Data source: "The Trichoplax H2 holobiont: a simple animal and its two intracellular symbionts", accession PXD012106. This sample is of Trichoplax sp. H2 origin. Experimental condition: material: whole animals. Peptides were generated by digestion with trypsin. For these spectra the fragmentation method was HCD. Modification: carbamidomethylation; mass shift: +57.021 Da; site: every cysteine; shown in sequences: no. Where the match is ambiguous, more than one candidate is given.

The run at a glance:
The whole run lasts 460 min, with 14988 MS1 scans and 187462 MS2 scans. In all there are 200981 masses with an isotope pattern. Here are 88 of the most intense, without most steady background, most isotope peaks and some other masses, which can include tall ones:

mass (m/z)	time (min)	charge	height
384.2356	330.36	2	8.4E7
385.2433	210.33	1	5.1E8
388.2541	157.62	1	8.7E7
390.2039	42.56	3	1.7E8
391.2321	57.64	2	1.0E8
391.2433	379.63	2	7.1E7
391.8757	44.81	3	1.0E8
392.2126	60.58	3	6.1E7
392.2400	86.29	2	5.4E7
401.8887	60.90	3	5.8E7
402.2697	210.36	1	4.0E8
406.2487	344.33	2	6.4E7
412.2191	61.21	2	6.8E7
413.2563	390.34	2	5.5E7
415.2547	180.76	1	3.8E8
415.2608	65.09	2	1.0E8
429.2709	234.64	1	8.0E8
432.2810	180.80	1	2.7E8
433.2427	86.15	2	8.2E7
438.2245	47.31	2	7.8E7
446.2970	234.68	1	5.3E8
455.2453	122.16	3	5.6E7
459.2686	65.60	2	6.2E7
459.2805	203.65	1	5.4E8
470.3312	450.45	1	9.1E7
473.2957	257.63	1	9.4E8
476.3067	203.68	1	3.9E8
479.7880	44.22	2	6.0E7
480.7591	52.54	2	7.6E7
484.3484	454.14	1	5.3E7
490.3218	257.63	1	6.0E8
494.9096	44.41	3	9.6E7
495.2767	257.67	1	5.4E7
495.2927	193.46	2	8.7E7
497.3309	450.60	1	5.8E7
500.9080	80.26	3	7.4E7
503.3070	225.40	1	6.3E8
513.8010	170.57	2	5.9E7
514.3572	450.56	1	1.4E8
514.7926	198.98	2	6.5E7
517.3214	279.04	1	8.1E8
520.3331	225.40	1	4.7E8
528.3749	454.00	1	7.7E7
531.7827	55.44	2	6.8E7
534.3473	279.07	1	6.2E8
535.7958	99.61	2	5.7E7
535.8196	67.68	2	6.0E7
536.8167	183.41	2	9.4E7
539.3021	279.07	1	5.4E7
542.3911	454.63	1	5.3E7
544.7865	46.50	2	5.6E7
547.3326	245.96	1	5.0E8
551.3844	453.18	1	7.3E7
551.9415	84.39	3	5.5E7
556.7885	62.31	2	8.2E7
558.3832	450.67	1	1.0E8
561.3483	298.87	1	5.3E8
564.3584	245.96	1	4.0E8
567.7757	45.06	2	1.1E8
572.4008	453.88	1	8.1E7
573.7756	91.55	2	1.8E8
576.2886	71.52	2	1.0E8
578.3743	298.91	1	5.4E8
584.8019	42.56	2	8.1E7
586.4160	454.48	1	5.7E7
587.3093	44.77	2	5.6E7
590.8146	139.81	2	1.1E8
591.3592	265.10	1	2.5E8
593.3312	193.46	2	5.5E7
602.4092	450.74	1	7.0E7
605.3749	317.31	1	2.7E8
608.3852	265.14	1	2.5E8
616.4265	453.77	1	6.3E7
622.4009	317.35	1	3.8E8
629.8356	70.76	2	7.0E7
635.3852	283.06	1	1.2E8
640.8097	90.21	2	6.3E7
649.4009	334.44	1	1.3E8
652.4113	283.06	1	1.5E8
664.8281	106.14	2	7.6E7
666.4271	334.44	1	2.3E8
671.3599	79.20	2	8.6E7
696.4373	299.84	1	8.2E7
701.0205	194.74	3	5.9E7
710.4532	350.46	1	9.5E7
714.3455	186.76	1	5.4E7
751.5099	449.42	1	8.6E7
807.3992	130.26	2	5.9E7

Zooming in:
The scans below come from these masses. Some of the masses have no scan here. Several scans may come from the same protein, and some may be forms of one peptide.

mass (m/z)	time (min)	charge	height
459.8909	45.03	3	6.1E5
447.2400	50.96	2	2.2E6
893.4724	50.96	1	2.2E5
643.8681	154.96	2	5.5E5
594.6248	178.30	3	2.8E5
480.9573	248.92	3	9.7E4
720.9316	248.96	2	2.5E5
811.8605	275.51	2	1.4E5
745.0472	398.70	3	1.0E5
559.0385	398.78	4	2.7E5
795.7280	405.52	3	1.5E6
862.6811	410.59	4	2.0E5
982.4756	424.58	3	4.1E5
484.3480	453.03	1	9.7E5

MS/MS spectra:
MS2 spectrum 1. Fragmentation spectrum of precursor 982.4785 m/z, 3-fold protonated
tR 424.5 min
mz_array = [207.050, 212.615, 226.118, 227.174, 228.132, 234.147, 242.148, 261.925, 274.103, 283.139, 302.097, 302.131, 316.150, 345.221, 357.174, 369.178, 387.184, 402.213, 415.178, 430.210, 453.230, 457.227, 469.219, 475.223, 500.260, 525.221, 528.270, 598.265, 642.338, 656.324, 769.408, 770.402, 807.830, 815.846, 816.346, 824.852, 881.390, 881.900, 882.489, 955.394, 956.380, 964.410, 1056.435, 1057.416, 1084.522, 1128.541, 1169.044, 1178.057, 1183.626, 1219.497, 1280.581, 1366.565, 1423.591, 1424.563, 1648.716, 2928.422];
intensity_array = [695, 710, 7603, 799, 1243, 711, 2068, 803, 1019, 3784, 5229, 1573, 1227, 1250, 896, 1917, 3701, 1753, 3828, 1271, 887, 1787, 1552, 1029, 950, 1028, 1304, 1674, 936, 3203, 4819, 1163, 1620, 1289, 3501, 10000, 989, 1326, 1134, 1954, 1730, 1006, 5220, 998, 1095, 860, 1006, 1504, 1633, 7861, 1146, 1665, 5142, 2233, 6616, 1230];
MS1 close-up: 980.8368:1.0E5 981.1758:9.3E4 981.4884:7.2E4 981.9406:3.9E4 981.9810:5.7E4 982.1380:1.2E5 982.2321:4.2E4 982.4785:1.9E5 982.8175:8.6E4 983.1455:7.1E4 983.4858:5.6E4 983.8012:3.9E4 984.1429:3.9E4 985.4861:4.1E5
Best hit: ADDIIQILSDVLPQGFYTNQDEYMR isolated at M+1 (prob. 99%)
Protein: Histone acetyltransferase type B catalytic subunit (TRIADDRAFT_53567, B3RPJ9, Trichoplax adhaerens)
Peak assignments:
- 469.219: y3
- 598.265: y4
- 955.394: y7
- 1056.435: y8
- 1219.497: y9
- 1366.565: y10
- 1423.591: y11
- 1648.716: y13
- 824.852: y13^2+
- 881.390: y14^2+
- 302.097: b3
- 415.178: b4
- 528.270: b5
- 656.324: b6
- 769.408: b7
- 882.489: b8
- 1183.626: b11
- 815.846: y13-H2O^2+
- 816.346: y13-NH3^2+
- 274.103: a3
- 387.184: a4
- 226.118: PQ internal
- 227.174: II internal
- 242.148: IQ internal
- 283.139: PQG internal
- 302.131: SDV internal
- 316.150: LSD internal
- 430.210: PQGF internal
- 457.227: DDII internal

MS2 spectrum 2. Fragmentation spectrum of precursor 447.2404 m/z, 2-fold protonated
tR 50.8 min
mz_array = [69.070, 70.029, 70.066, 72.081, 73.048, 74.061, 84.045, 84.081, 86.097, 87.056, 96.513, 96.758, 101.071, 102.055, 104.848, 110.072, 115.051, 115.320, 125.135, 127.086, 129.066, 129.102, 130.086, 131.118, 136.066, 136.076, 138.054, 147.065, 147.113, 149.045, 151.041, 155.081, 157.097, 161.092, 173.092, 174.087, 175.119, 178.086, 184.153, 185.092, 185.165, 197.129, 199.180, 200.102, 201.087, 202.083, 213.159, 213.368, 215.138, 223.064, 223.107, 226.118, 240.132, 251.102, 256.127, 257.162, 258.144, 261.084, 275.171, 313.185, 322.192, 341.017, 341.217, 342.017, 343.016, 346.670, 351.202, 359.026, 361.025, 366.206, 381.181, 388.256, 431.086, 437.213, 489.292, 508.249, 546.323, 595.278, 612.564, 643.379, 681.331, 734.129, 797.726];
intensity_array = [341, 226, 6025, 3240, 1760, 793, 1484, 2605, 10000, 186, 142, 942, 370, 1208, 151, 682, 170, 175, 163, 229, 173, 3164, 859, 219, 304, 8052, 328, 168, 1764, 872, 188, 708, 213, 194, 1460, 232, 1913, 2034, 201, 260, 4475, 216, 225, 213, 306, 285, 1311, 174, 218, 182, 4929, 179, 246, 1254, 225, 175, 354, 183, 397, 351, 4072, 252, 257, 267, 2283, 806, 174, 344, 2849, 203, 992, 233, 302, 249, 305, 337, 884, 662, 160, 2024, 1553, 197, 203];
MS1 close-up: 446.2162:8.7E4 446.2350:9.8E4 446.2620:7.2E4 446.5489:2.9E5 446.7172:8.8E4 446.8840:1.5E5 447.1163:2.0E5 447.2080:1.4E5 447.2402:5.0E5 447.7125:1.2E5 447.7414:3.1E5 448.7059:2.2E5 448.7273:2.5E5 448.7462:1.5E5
Best hit: YSPGTIQK (prob. 95%)
Protein: alpha-L-fucosidase (TRIADDRAFT_37144, B3RMV0, Trichoplax adhaerens)
Peak assignments:
- 147.113: y1
- 275.171: y2
- 388.256: y3
- 546.323: y5
- 643.379: y6
- 322.192: y6^2+
- 251.102: b2
- 129.102: y1-H2O
- 130.086: y1-NH3
- 257.162: y2-H2O
- 258.144: y2-NH3
- 313.185: y6-H2O^2+
- 223.107: a2
- 127.086: PG-CO internal
- 155.081: PG internal
- 157.097: SP-CO internal
- 185.092: SP internal
- 197.129: TI-H2O internal
- 215.138: TI internal
- 256.127: PGT internal
- 70.066: immonium P
- 74.061: immonium T
- 84.045: immonium Q-NH3
- 84.081: immonium K-NH3
- 86.097: immonium L/I
- 101.071: immonium Q
- 136.076: immonium Y

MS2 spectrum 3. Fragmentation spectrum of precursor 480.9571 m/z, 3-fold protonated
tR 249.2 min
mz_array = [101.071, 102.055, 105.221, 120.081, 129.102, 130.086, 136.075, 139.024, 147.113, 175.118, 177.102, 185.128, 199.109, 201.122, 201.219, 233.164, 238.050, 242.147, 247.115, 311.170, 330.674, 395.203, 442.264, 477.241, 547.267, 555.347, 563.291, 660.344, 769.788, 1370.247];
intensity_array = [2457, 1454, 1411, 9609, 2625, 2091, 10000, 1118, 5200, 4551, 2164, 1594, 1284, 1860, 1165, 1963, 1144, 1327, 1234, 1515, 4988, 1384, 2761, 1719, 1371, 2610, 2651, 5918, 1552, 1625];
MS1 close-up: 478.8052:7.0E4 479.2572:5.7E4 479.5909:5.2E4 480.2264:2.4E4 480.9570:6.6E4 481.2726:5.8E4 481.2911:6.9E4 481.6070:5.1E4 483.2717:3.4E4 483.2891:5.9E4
Best hit: ISQIIILPPYQR (prob. 99%)
Protein: Histone acetyltransferase type B catalytic subunit (TRIADDRAFT_53567, B3RPJ9, Trichoplax adhaerens)
Peak assignments:
- 175.118: y1
- 563.291: y4
- 660.344: y5
- 330.674: y5^2+
- 201.122: b2
- 442.264: b4
- 555.347: b5
- 311.170: b3-H2O
- 242.147: QI internal
- 101.071: immonium Q
- 136.075: immonium Y

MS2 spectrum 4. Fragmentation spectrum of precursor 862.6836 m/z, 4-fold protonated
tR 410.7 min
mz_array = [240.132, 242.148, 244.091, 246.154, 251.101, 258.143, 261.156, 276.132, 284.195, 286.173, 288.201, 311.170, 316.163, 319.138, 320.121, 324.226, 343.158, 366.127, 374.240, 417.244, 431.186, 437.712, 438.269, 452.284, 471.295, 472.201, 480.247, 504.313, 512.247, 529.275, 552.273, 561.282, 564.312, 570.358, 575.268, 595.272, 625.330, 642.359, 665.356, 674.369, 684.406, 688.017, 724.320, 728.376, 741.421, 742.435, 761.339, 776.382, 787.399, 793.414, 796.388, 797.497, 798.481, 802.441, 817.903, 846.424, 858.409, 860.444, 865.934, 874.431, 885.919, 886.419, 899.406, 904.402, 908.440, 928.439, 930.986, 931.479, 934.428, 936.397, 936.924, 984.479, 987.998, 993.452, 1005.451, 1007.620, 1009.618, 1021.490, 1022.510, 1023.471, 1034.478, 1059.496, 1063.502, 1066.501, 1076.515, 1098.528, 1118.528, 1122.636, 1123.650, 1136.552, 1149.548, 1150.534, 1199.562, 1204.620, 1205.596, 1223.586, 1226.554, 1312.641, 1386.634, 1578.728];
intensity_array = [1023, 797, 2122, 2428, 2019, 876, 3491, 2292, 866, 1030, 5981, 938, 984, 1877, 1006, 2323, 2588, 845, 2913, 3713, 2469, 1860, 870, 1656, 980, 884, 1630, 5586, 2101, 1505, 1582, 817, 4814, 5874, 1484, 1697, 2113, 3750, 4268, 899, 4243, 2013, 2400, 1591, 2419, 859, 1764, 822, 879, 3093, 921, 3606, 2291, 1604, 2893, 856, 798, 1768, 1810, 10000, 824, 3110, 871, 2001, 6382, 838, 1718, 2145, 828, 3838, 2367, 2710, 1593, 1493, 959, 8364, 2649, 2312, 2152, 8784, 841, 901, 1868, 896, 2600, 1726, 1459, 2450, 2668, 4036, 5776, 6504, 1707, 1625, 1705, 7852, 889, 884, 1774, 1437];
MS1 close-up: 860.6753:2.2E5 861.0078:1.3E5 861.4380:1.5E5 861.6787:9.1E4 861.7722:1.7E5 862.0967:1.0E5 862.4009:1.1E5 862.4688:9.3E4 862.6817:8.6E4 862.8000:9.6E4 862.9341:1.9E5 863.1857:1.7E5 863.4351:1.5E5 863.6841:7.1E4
Best hit: VLEKEESNFKPFGEIINSYSLDDQTFEIR (prob. 99%)
Protein: Histone acetyltransferase type B catalytic subunit (TRIADDRAFT_53567, B3RPJ9, Trichoplax adhaerens)
Peak assignments:
- 288.201: y2
- 417.244: y3
- 564.312: y4
- 665.356: y5
- 793.414: y6
- 908.440: y7
- 1023.471: y8
- 512.247: y8^2+
- 1136.552: y9
- 1223.586: y10
- 1386.634: y11
- 993.452: y25^3+
- 728.376: b6
- 1076.515: b9
- 1204.620: b10
- 817.903: b14^2+
- 874.431: b15^2+
- 930.986: b16^2+
- 987.998: b17^2+
- 688.017: b18^3+
- 928.439: b24^3+
- 776.382: y6-NH3
- 1005.451: y8-H2O
- 1118.528: y9-H2O
- 452.284: b4-H2O
- 1059.496: b9-NH3
- 865.934: b15-NH3^2+
- 1022.510: b18-H2O^2+
- 858.409: precursor-NH3^4+
- 472.201: LDDQ internal
- 931.479: b16^2+ isotope

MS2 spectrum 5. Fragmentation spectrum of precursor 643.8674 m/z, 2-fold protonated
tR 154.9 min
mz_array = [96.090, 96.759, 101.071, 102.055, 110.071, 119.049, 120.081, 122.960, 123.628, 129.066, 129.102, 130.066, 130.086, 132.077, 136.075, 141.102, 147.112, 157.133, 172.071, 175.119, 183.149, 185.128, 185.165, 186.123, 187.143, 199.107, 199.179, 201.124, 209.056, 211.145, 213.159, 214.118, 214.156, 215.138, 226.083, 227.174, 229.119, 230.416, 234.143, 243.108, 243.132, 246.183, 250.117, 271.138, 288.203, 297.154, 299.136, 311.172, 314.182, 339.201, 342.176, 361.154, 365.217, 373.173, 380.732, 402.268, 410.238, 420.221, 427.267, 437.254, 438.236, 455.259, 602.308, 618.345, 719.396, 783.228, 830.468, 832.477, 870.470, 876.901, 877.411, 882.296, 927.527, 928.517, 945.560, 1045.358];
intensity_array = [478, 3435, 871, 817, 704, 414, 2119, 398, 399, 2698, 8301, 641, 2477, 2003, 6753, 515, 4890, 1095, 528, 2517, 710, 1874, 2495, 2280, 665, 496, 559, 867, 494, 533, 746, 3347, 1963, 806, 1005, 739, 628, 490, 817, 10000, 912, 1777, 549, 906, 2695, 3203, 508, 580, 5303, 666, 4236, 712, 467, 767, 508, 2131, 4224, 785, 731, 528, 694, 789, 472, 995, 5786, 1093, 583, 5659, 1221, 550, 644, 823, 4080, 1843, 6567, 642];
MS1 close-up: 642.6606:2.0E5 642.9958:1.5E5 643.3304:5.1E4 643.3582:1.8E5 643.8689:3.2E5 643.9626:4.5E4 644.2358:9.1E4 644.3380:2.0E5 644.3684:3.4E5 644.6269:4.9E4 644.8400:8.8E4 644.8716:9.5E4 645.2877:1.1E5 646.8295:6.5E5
Best hit: AGNVLLTSEGVVK (prob. 99%)
Protein: non-specific serine/threonine protein kinase (TRIADDRAFT_30095, B3S6A2, Trichoplax adhaerens)
Peak assignments:
- 147.112: y1
- 246.183: y2
- 402.268: y4
- 618.345: y6
- 719.396: y7
- 832.477: y8
- 945.560: y9
- 129.066: b2
- 243.108: b3
- 342.176: b4
- 455.259: b5
- 129.102: y1-H2O
- 130.086: y1-NH3
- 226.083: b3-NH3
- 437.254: b5-H2O
- 438.236: b5-NH3
- 101.071: a2
- 314.182: a4
- 427.267: a5
- 271.138: GNV internal
- 373.173: SEGV internal
- 102.055: immonium E

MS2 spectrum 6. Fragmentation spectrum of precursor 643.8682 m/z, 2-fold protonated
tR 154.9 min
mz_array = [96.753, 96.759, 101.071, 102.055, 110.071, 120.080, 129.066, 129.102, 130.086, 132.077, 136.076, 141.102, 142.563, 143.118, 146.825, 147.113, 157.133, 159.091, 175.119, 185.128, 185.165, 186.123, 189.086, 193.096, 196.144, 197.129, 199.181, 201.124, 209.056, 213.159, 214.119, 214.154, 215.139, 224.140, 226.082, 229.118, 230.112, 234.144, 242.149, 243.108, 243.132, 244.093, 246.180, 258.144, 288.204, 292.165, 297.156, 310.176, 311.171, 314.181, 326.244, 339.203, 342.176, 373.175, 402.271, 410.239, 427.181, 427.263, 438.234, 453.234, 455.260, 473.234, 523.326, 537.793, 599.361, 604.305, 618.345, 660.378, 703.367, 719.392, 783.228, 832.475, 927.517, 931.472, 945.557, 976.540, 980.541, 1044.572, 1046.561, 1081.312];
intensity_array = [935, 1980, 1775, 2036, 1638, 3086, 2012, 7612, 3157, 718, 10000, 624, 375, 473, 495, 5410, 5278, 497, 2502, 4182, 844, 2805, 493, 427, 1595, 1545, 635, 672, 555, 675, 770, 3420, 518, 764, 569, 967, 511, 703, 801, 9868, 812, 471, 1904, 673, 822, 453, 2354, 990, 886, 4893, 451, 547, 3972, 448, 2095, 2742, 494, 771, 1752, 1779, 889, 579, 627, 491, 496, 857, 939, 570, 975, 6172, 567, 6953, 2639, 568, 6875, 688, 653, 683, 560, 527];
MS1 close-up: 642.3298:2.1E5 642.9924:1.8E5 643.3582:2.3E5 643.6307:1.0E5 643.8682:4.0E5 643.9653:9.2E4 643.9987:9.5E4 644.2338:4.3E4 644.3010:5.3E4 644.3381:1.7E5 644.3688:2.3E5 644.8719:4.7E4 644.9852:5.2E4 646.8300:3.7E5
The same precursor as scan 5 and at about the same time. Shared peaks include scan 5's b5, y1, y2, y4, y6, y7, y8 and y9.
Best hit: AGNVLLTSEGVVK (prob. 99%)
Protein: non-specific serine/threonine protein kinase (TRIADDRAFT_30095, B3S6A2, Trichoplax adhaerens)
Peak assignments:
- 147.113: y1
- 246.180: y2
- 402.271: y4
- 618.345: y6
- 719.392: y7
- 832.475: y8
- 945.557: y9
- 129.066: b2
- 243.108: b3
- 342.176: b4
- 455.260: b5
- 129.102: y1-H2O
- 130.086: y1-NH3
- 226.082: b3-NH3
- 438.234: b5-NH3
- 101.071: a2
- 314.181: a4
- 427.263: a5
- 326.244: VLL internal
- 102.055: immonium E

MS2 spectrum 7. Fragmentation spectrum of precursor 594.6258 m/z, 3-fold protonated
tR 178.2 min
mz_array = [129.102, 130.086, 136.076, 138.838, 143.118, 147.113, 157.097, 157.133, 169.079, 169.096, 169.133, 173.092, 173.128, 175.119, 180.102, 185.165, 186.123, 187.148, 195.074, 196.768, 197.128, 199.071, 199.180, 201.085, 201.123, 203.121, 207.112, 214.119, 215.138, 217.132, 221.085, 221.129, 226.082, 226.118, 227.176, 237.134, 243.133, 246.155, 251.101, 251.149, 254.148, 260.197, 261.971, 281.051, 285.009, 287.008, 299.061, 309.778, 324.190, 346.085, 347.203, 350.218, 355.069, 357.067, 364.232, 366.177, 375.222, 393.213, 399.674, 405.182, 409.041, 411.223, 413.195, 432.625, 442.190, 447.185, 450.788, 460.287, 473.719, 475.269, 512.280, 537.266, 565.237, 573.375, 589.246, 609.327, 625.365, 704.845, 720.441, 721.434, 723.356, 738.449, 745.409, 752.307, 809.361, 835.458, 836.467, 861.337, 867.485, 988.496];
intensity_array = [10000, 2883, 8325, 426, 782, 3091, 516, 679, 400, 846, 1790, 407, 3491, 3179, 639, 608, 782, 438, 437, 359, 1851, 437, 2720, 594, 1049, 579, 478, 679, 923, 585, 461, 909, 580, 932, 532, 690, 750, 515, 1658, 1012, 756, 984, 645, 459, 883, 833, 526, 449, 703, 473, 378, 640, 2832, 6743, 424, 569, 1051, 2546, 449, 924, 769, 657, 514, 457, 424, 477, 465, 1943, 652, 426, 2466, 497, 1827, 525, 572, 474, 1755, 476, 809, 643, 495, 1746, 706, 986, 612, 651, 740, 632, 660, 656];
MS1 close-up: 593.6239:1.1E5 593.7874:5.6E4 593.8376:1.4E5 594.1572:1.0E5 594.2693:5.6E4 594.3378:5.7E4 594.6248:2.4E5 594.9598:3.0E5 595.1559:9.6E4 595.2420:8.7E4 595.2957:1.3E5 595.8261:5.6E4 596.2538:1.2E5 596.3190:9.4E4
Best hit: (ac)-SSDKEYYEILHVEK (prob. 99%)
Protein: J domain-containing protein (TRIADDRAFT_50110, B3RQK7, Trichoplax adhaerens)
Peak assignments:
- 147.113: y1
- 375.222: y3
- 512.280: y4
- 625.365: y5
- 738.449: y6
- 867.485: y7
- 589.246: b5
- 752.307: b6
- 129.102: y1-H2O
- 130.086: y1-NH3
- 720.441: y6-H2O
- 199.071: b2-H2O
- 442.190: b4-H2O
- 350.218: LHV internal
- 364.232: ILH internal
- 366.177: HVE internal
- 136.076: immonium Y

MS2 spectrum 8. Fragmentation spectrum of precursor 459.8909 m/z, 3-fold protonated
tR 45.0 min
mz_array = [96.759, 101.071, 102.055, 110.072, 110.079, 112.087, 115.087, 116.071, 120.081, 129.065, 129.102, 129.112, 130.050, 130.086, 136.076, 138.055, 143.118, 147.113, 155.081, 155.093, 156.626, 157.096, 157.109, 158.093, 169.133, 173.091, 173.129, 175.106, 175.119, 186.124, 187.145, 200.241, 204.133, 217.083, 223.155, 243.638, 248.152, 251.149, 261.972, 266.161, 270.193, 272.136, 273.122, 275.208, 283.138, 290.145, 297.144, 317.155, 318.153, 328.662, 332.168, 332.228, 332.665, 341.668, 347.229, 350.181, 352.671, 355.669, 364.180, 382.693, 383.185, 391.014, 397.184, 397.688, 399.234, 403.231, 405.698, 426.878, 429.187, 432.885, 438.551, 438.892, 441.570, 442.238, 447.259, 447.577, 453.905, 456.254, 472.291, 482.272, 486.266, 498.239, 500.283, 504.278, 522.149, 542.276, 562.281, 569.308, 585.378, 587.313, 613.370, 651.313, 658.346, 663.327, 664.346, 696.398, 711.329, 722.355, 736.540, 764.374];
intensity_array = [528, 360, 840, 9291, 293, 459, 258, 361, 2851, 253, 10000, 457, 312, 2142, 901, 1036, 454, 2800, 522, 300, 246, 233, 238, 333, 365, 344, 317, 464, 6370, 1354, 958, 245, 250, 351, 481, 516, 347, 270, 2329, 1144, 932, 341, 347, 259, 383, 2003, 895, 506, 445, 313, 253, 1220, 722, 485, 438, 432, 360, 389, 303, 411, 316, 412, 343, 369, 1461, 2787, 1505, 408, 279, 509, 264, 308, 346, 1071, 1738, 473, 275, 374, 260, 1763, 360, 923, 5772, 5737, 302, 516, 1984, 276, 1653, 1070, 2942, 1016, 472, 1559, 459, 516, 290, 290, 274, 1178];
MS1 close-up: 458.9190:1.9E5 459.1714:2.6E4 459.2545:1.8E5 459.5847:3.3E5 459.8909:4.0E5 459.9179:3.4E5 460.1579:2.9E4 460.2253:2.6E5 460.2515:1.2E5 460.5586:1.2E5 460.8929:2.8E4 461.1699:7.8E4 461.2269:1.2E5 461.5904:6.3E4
Best hit: HKFENAM(ox)TIDR (prob. 98%)
Protein: alpha-L-fucosidase (TRIADDRAFT_37144, B3RMV0, Trichoplax adhaerens)
Peak assignments:
- 175.119: y1
- 290.145: y2
- 403.231: y3
- 504.278: y4
- 651.313: y5
- 722.355: y6
- 266.161: b2
- 542.276: b4
- 328.662: b5^2+
- 364.180: b6^2+
- 157.109: y1-H2O
- 158.093: y1-NH3
- 272.136: y2-H2O
- 273.122: y2-NH3
- 486.266: y4-H2O
- 243.638: y4-H2O^2+
- 587.313: y5-CH4SO
- 317.155: y5-H2O^2+
- 352.671: y6-H2O^2+
- 248.152: b2-H2O
- 355.669: b6-NH3^2+
- 429.187: b7-NH3^2+
- 102.055: immonium E
- 110.072: immonium H
- 112.087: immonium R-NH3
- 120.081: immonium F
- 129.112: immonium R

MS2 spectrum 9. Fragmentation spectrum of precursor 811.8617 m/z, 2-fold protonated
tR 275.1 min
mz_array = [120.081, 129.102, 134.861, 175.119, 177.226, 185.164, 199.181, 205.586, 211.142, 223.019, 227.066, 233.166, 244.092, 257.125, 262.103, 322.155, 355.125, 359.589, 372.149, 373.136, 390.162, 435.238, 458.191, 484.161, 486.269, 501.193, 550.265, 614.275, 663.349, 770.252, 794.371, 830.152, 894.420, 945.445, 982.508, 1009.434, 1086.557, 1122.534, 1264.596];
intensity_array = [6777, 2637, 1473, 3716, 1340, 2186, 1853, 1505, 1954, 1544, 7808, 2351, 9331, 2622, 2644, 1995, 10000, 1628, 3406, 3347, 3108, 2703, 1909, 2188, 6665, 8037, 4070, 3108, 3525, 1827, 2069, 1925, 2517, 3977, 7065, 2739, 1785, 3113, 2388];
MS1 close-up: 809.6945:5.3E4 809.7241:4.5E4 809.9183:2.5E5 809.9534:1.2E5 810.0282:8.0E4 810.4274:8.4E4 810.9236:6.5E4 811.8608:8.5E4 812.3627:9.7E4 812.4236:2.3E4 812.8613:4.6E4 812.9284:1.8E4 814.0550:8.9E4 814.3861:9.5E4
Best hit: no reliable match

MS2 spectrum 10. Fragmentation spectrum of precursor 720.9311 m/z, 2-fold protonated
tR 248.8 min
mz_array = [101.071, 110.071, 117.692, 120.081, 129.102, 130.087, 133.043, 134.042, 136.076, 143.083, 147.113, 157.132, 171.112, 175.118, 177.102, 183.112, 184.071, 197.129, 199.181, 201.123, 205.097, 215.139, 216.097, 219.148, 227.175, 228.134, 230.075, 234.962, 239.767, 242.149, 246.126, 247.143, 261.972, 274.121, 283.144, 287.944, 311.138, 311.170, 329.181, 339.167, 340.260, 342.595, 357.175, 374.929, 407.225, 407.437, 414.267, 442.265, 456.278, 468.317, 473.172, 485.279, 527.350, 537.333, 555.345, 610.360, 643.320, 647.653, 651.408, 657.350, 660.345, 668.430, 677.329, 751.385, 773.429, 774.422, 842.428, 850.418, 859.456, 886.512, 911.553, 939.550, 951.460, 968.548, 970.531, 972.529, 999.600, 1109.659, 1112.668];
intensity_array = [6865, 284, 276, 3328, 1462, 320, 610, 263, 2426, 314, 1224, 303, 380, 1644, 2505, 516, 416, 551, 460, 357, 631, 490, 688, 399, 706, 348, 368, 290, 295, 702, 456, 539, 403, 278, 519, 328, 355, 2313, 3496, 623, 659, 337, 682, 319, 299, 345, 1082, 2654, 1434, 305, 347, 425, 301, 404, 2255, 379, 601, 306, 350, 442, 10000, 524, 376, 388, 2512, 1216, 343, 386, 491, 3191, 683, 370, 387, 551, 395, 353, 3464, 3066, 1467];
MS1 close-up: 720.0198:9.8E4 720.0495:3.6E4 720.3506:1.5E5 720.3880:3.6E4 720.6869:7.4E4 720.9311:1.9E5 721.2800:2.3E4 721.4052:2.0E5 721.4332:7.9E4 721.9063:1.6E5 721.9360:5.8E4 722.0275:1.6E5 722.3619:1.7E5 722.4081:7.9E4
Same neutral mass as scan 3, at another charge and at about the same time. Recurring here: that scan's b2, b4, b5, y1 and y5.
Best hit: ISQIIILPPYQR (prob. 99%)
Protein: Histone acetyltransferase type B catalytic subunit (TRIADDRAFT_53567, B3RPJ9, Trichoplax adhaerens)
Peak assignments:
- 175.118: y1
- 660.345: y5
- 773.429: y6
- 886.512: y7
- 999.600: y8
- 1112.668: y9
- 201.123: b2
- 329.181: b3
- 442.265: b4
- 555.345: b5
- 668.430: b6
- 643.320: y5-NH3
- 183.112: b2-H2O
- 311.170: b3-H2O
- 537.333: b5-H2O
- 651.408: b6-NH3
- 414.267: a4
- 527.350: a5
- 199.181: II-CO internal
- 216.097: SQ internal
- 227.175: II internal
- 242.149: QI internal
- 340.260: III internal
- 468.317: QIII internal
- 101.071: immonium Q
- 136.076: immonium Y

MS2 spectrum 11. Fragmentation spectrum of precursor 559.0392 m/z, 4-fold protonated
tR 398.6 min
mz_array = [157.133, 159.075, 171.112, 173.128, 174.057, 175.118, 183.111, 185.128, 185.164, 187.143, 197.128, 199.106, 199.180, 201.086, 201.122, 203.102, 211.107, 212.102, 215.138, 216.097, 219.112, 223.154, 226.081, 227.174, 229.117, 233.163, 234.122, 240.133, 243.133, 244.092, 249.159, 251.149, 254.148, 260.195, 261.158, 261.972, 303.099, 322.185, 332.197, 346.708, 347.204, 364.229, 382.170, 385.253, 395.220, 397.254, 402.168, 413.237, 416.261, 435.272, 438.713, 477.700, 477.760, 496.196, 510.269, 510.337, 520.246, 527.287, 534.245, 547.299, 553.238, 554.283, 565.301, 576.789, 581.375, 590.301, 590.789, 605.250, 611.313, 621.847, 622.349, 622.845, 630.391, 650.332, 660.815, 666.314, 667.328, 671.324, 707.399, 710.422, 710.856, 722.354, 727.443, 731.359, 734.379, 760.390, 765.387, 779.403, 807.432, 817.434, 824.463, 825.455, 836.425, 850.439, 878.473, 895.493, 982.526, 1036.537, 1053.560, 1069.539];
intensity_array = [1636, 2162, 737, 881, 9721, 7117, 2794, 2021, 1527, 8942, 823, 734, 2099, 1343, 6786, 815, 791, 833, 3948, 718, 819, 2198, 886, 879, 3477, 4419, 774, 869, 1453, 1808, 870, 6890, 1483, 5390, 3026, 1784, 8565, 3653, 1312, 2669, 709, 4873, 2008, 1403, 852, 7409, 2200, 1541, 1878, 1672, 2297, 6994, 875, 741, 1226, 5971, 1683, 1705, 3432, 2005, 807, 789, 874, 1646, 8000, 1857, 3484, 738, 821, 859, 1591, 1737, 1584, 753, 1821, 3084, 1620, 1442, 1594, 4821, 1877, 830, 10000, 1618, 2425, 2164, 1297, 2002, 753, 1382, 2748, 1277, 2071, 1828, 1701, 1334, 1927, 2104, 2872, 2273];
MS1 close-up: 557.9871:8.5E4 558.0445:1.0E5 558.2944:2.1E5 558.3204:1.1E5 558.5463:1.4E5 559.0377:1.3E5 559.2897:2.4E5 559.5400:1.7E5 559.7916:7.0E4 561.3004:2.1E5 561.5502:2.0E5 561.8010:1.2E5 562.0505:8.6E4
Best hit: (ac)-MEVGKDHDLIASANEAIHLK (prob. 99%)
Protein: Histone acetyltransferase type B catalytic subunit (TRIADDRAFT_53567, B3RPJ9, Trichoplax adhaerens)
Peak assignments:
- 260.195: y2
- 397.254: y3
- 510.337: y4
- 581.375: y5
- 710.422: y6
- 824.463: y7
- 895.493: y8
- 982.526: y9
- 1053.560: y10
- 527.287: y10^2+
- 174.057: b1
- 303.099: b2
- 402.168: b3
- 477.700: b8^2+
- 534.245: b9^2+
- 590.789: b10^2+
- 346.708: y6-H2O^2+
- 807.432: y7-NH3
- 878.473: y8-NH3
- 1036.537: y10-NH3
- 660.815: b12-H2O^2+
- 322.185: AIH internal
- 364.229: IHL internal
- 413.237: DLIA internal
- 435.272: AIHL internal

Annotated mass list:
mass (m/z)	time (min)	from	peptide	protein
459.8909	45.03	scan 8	HKFENAM(ox)TIDR	alpha-L-fucosidase (B3RMV0)
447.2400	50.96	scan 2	YSPGTIQK	alpha-L-fucosidase (B3RMV0)
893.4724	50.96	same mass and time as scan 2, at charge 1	YSPGTIQK	alpha-L-fucosidase (B3RMV0)
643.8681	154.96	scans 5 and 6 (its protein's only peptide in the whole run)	AGNVLLTSEGVVK	non-specific serine/threonine protein kinase (B3S6A2) (rests on one peptide)
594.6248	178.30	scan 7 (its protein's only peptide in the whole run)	(ac)-SSDKEYYEILHVEK	J domain-containing protein (B3RQK7) (rests on one peptide)
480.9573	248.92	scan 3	ISQIIILPPYQR	Histone acetyltransferase type B catalytic subunit (B3RPJ9)
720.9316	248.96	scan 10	ISQIIILPPYQR	Histone acetyltransferase type B catalytic subunit (B3RPJ9)
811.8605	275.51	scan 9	unassigned	-
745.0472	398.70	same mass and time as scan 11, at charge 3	(ac)-MEVGKDHDLIASANEAIHLK	Histone acetyltransferase type B catalytic subunit (B3RPJ9)
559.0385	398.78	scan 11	(ac)-MEVGKDHDLIASANEAIHLK	Histone acetyltransferase type B catalytic subunit (B3RPJ9)
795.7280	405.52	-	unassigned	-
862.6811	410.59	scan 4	VLEKEESNFKPFGEIINSYSLDDQTFEIR	Histone acetyltransferase type B catalytic subunit (B3RPJ9)
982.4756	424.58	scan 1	ADDIIQILSDVLPQGFYTNQDEYMR isolated at M+1	Histone acetyltransferase type B catalytic subunit (B3RPJ9)
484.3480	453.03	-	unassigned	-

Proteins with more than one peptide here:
- Scans 1, 3, 4, 10 and 11: 4 peptides of Histone acetyltransferase type B catalytic subunit (TRIADDRAFT_53567, B3RPJ9, Trichoplax adhaerens). These scans cover residues 1-20, 89-142 and 218-229 of its 399 residues.
- Scans 2 and 8: 2 peptides of alpha-L-fucosidase (TRIADDRAFT_37144, B3RMV0, Trichoplax adhaerens). These scans cover residues 277-295 of its 463 residues.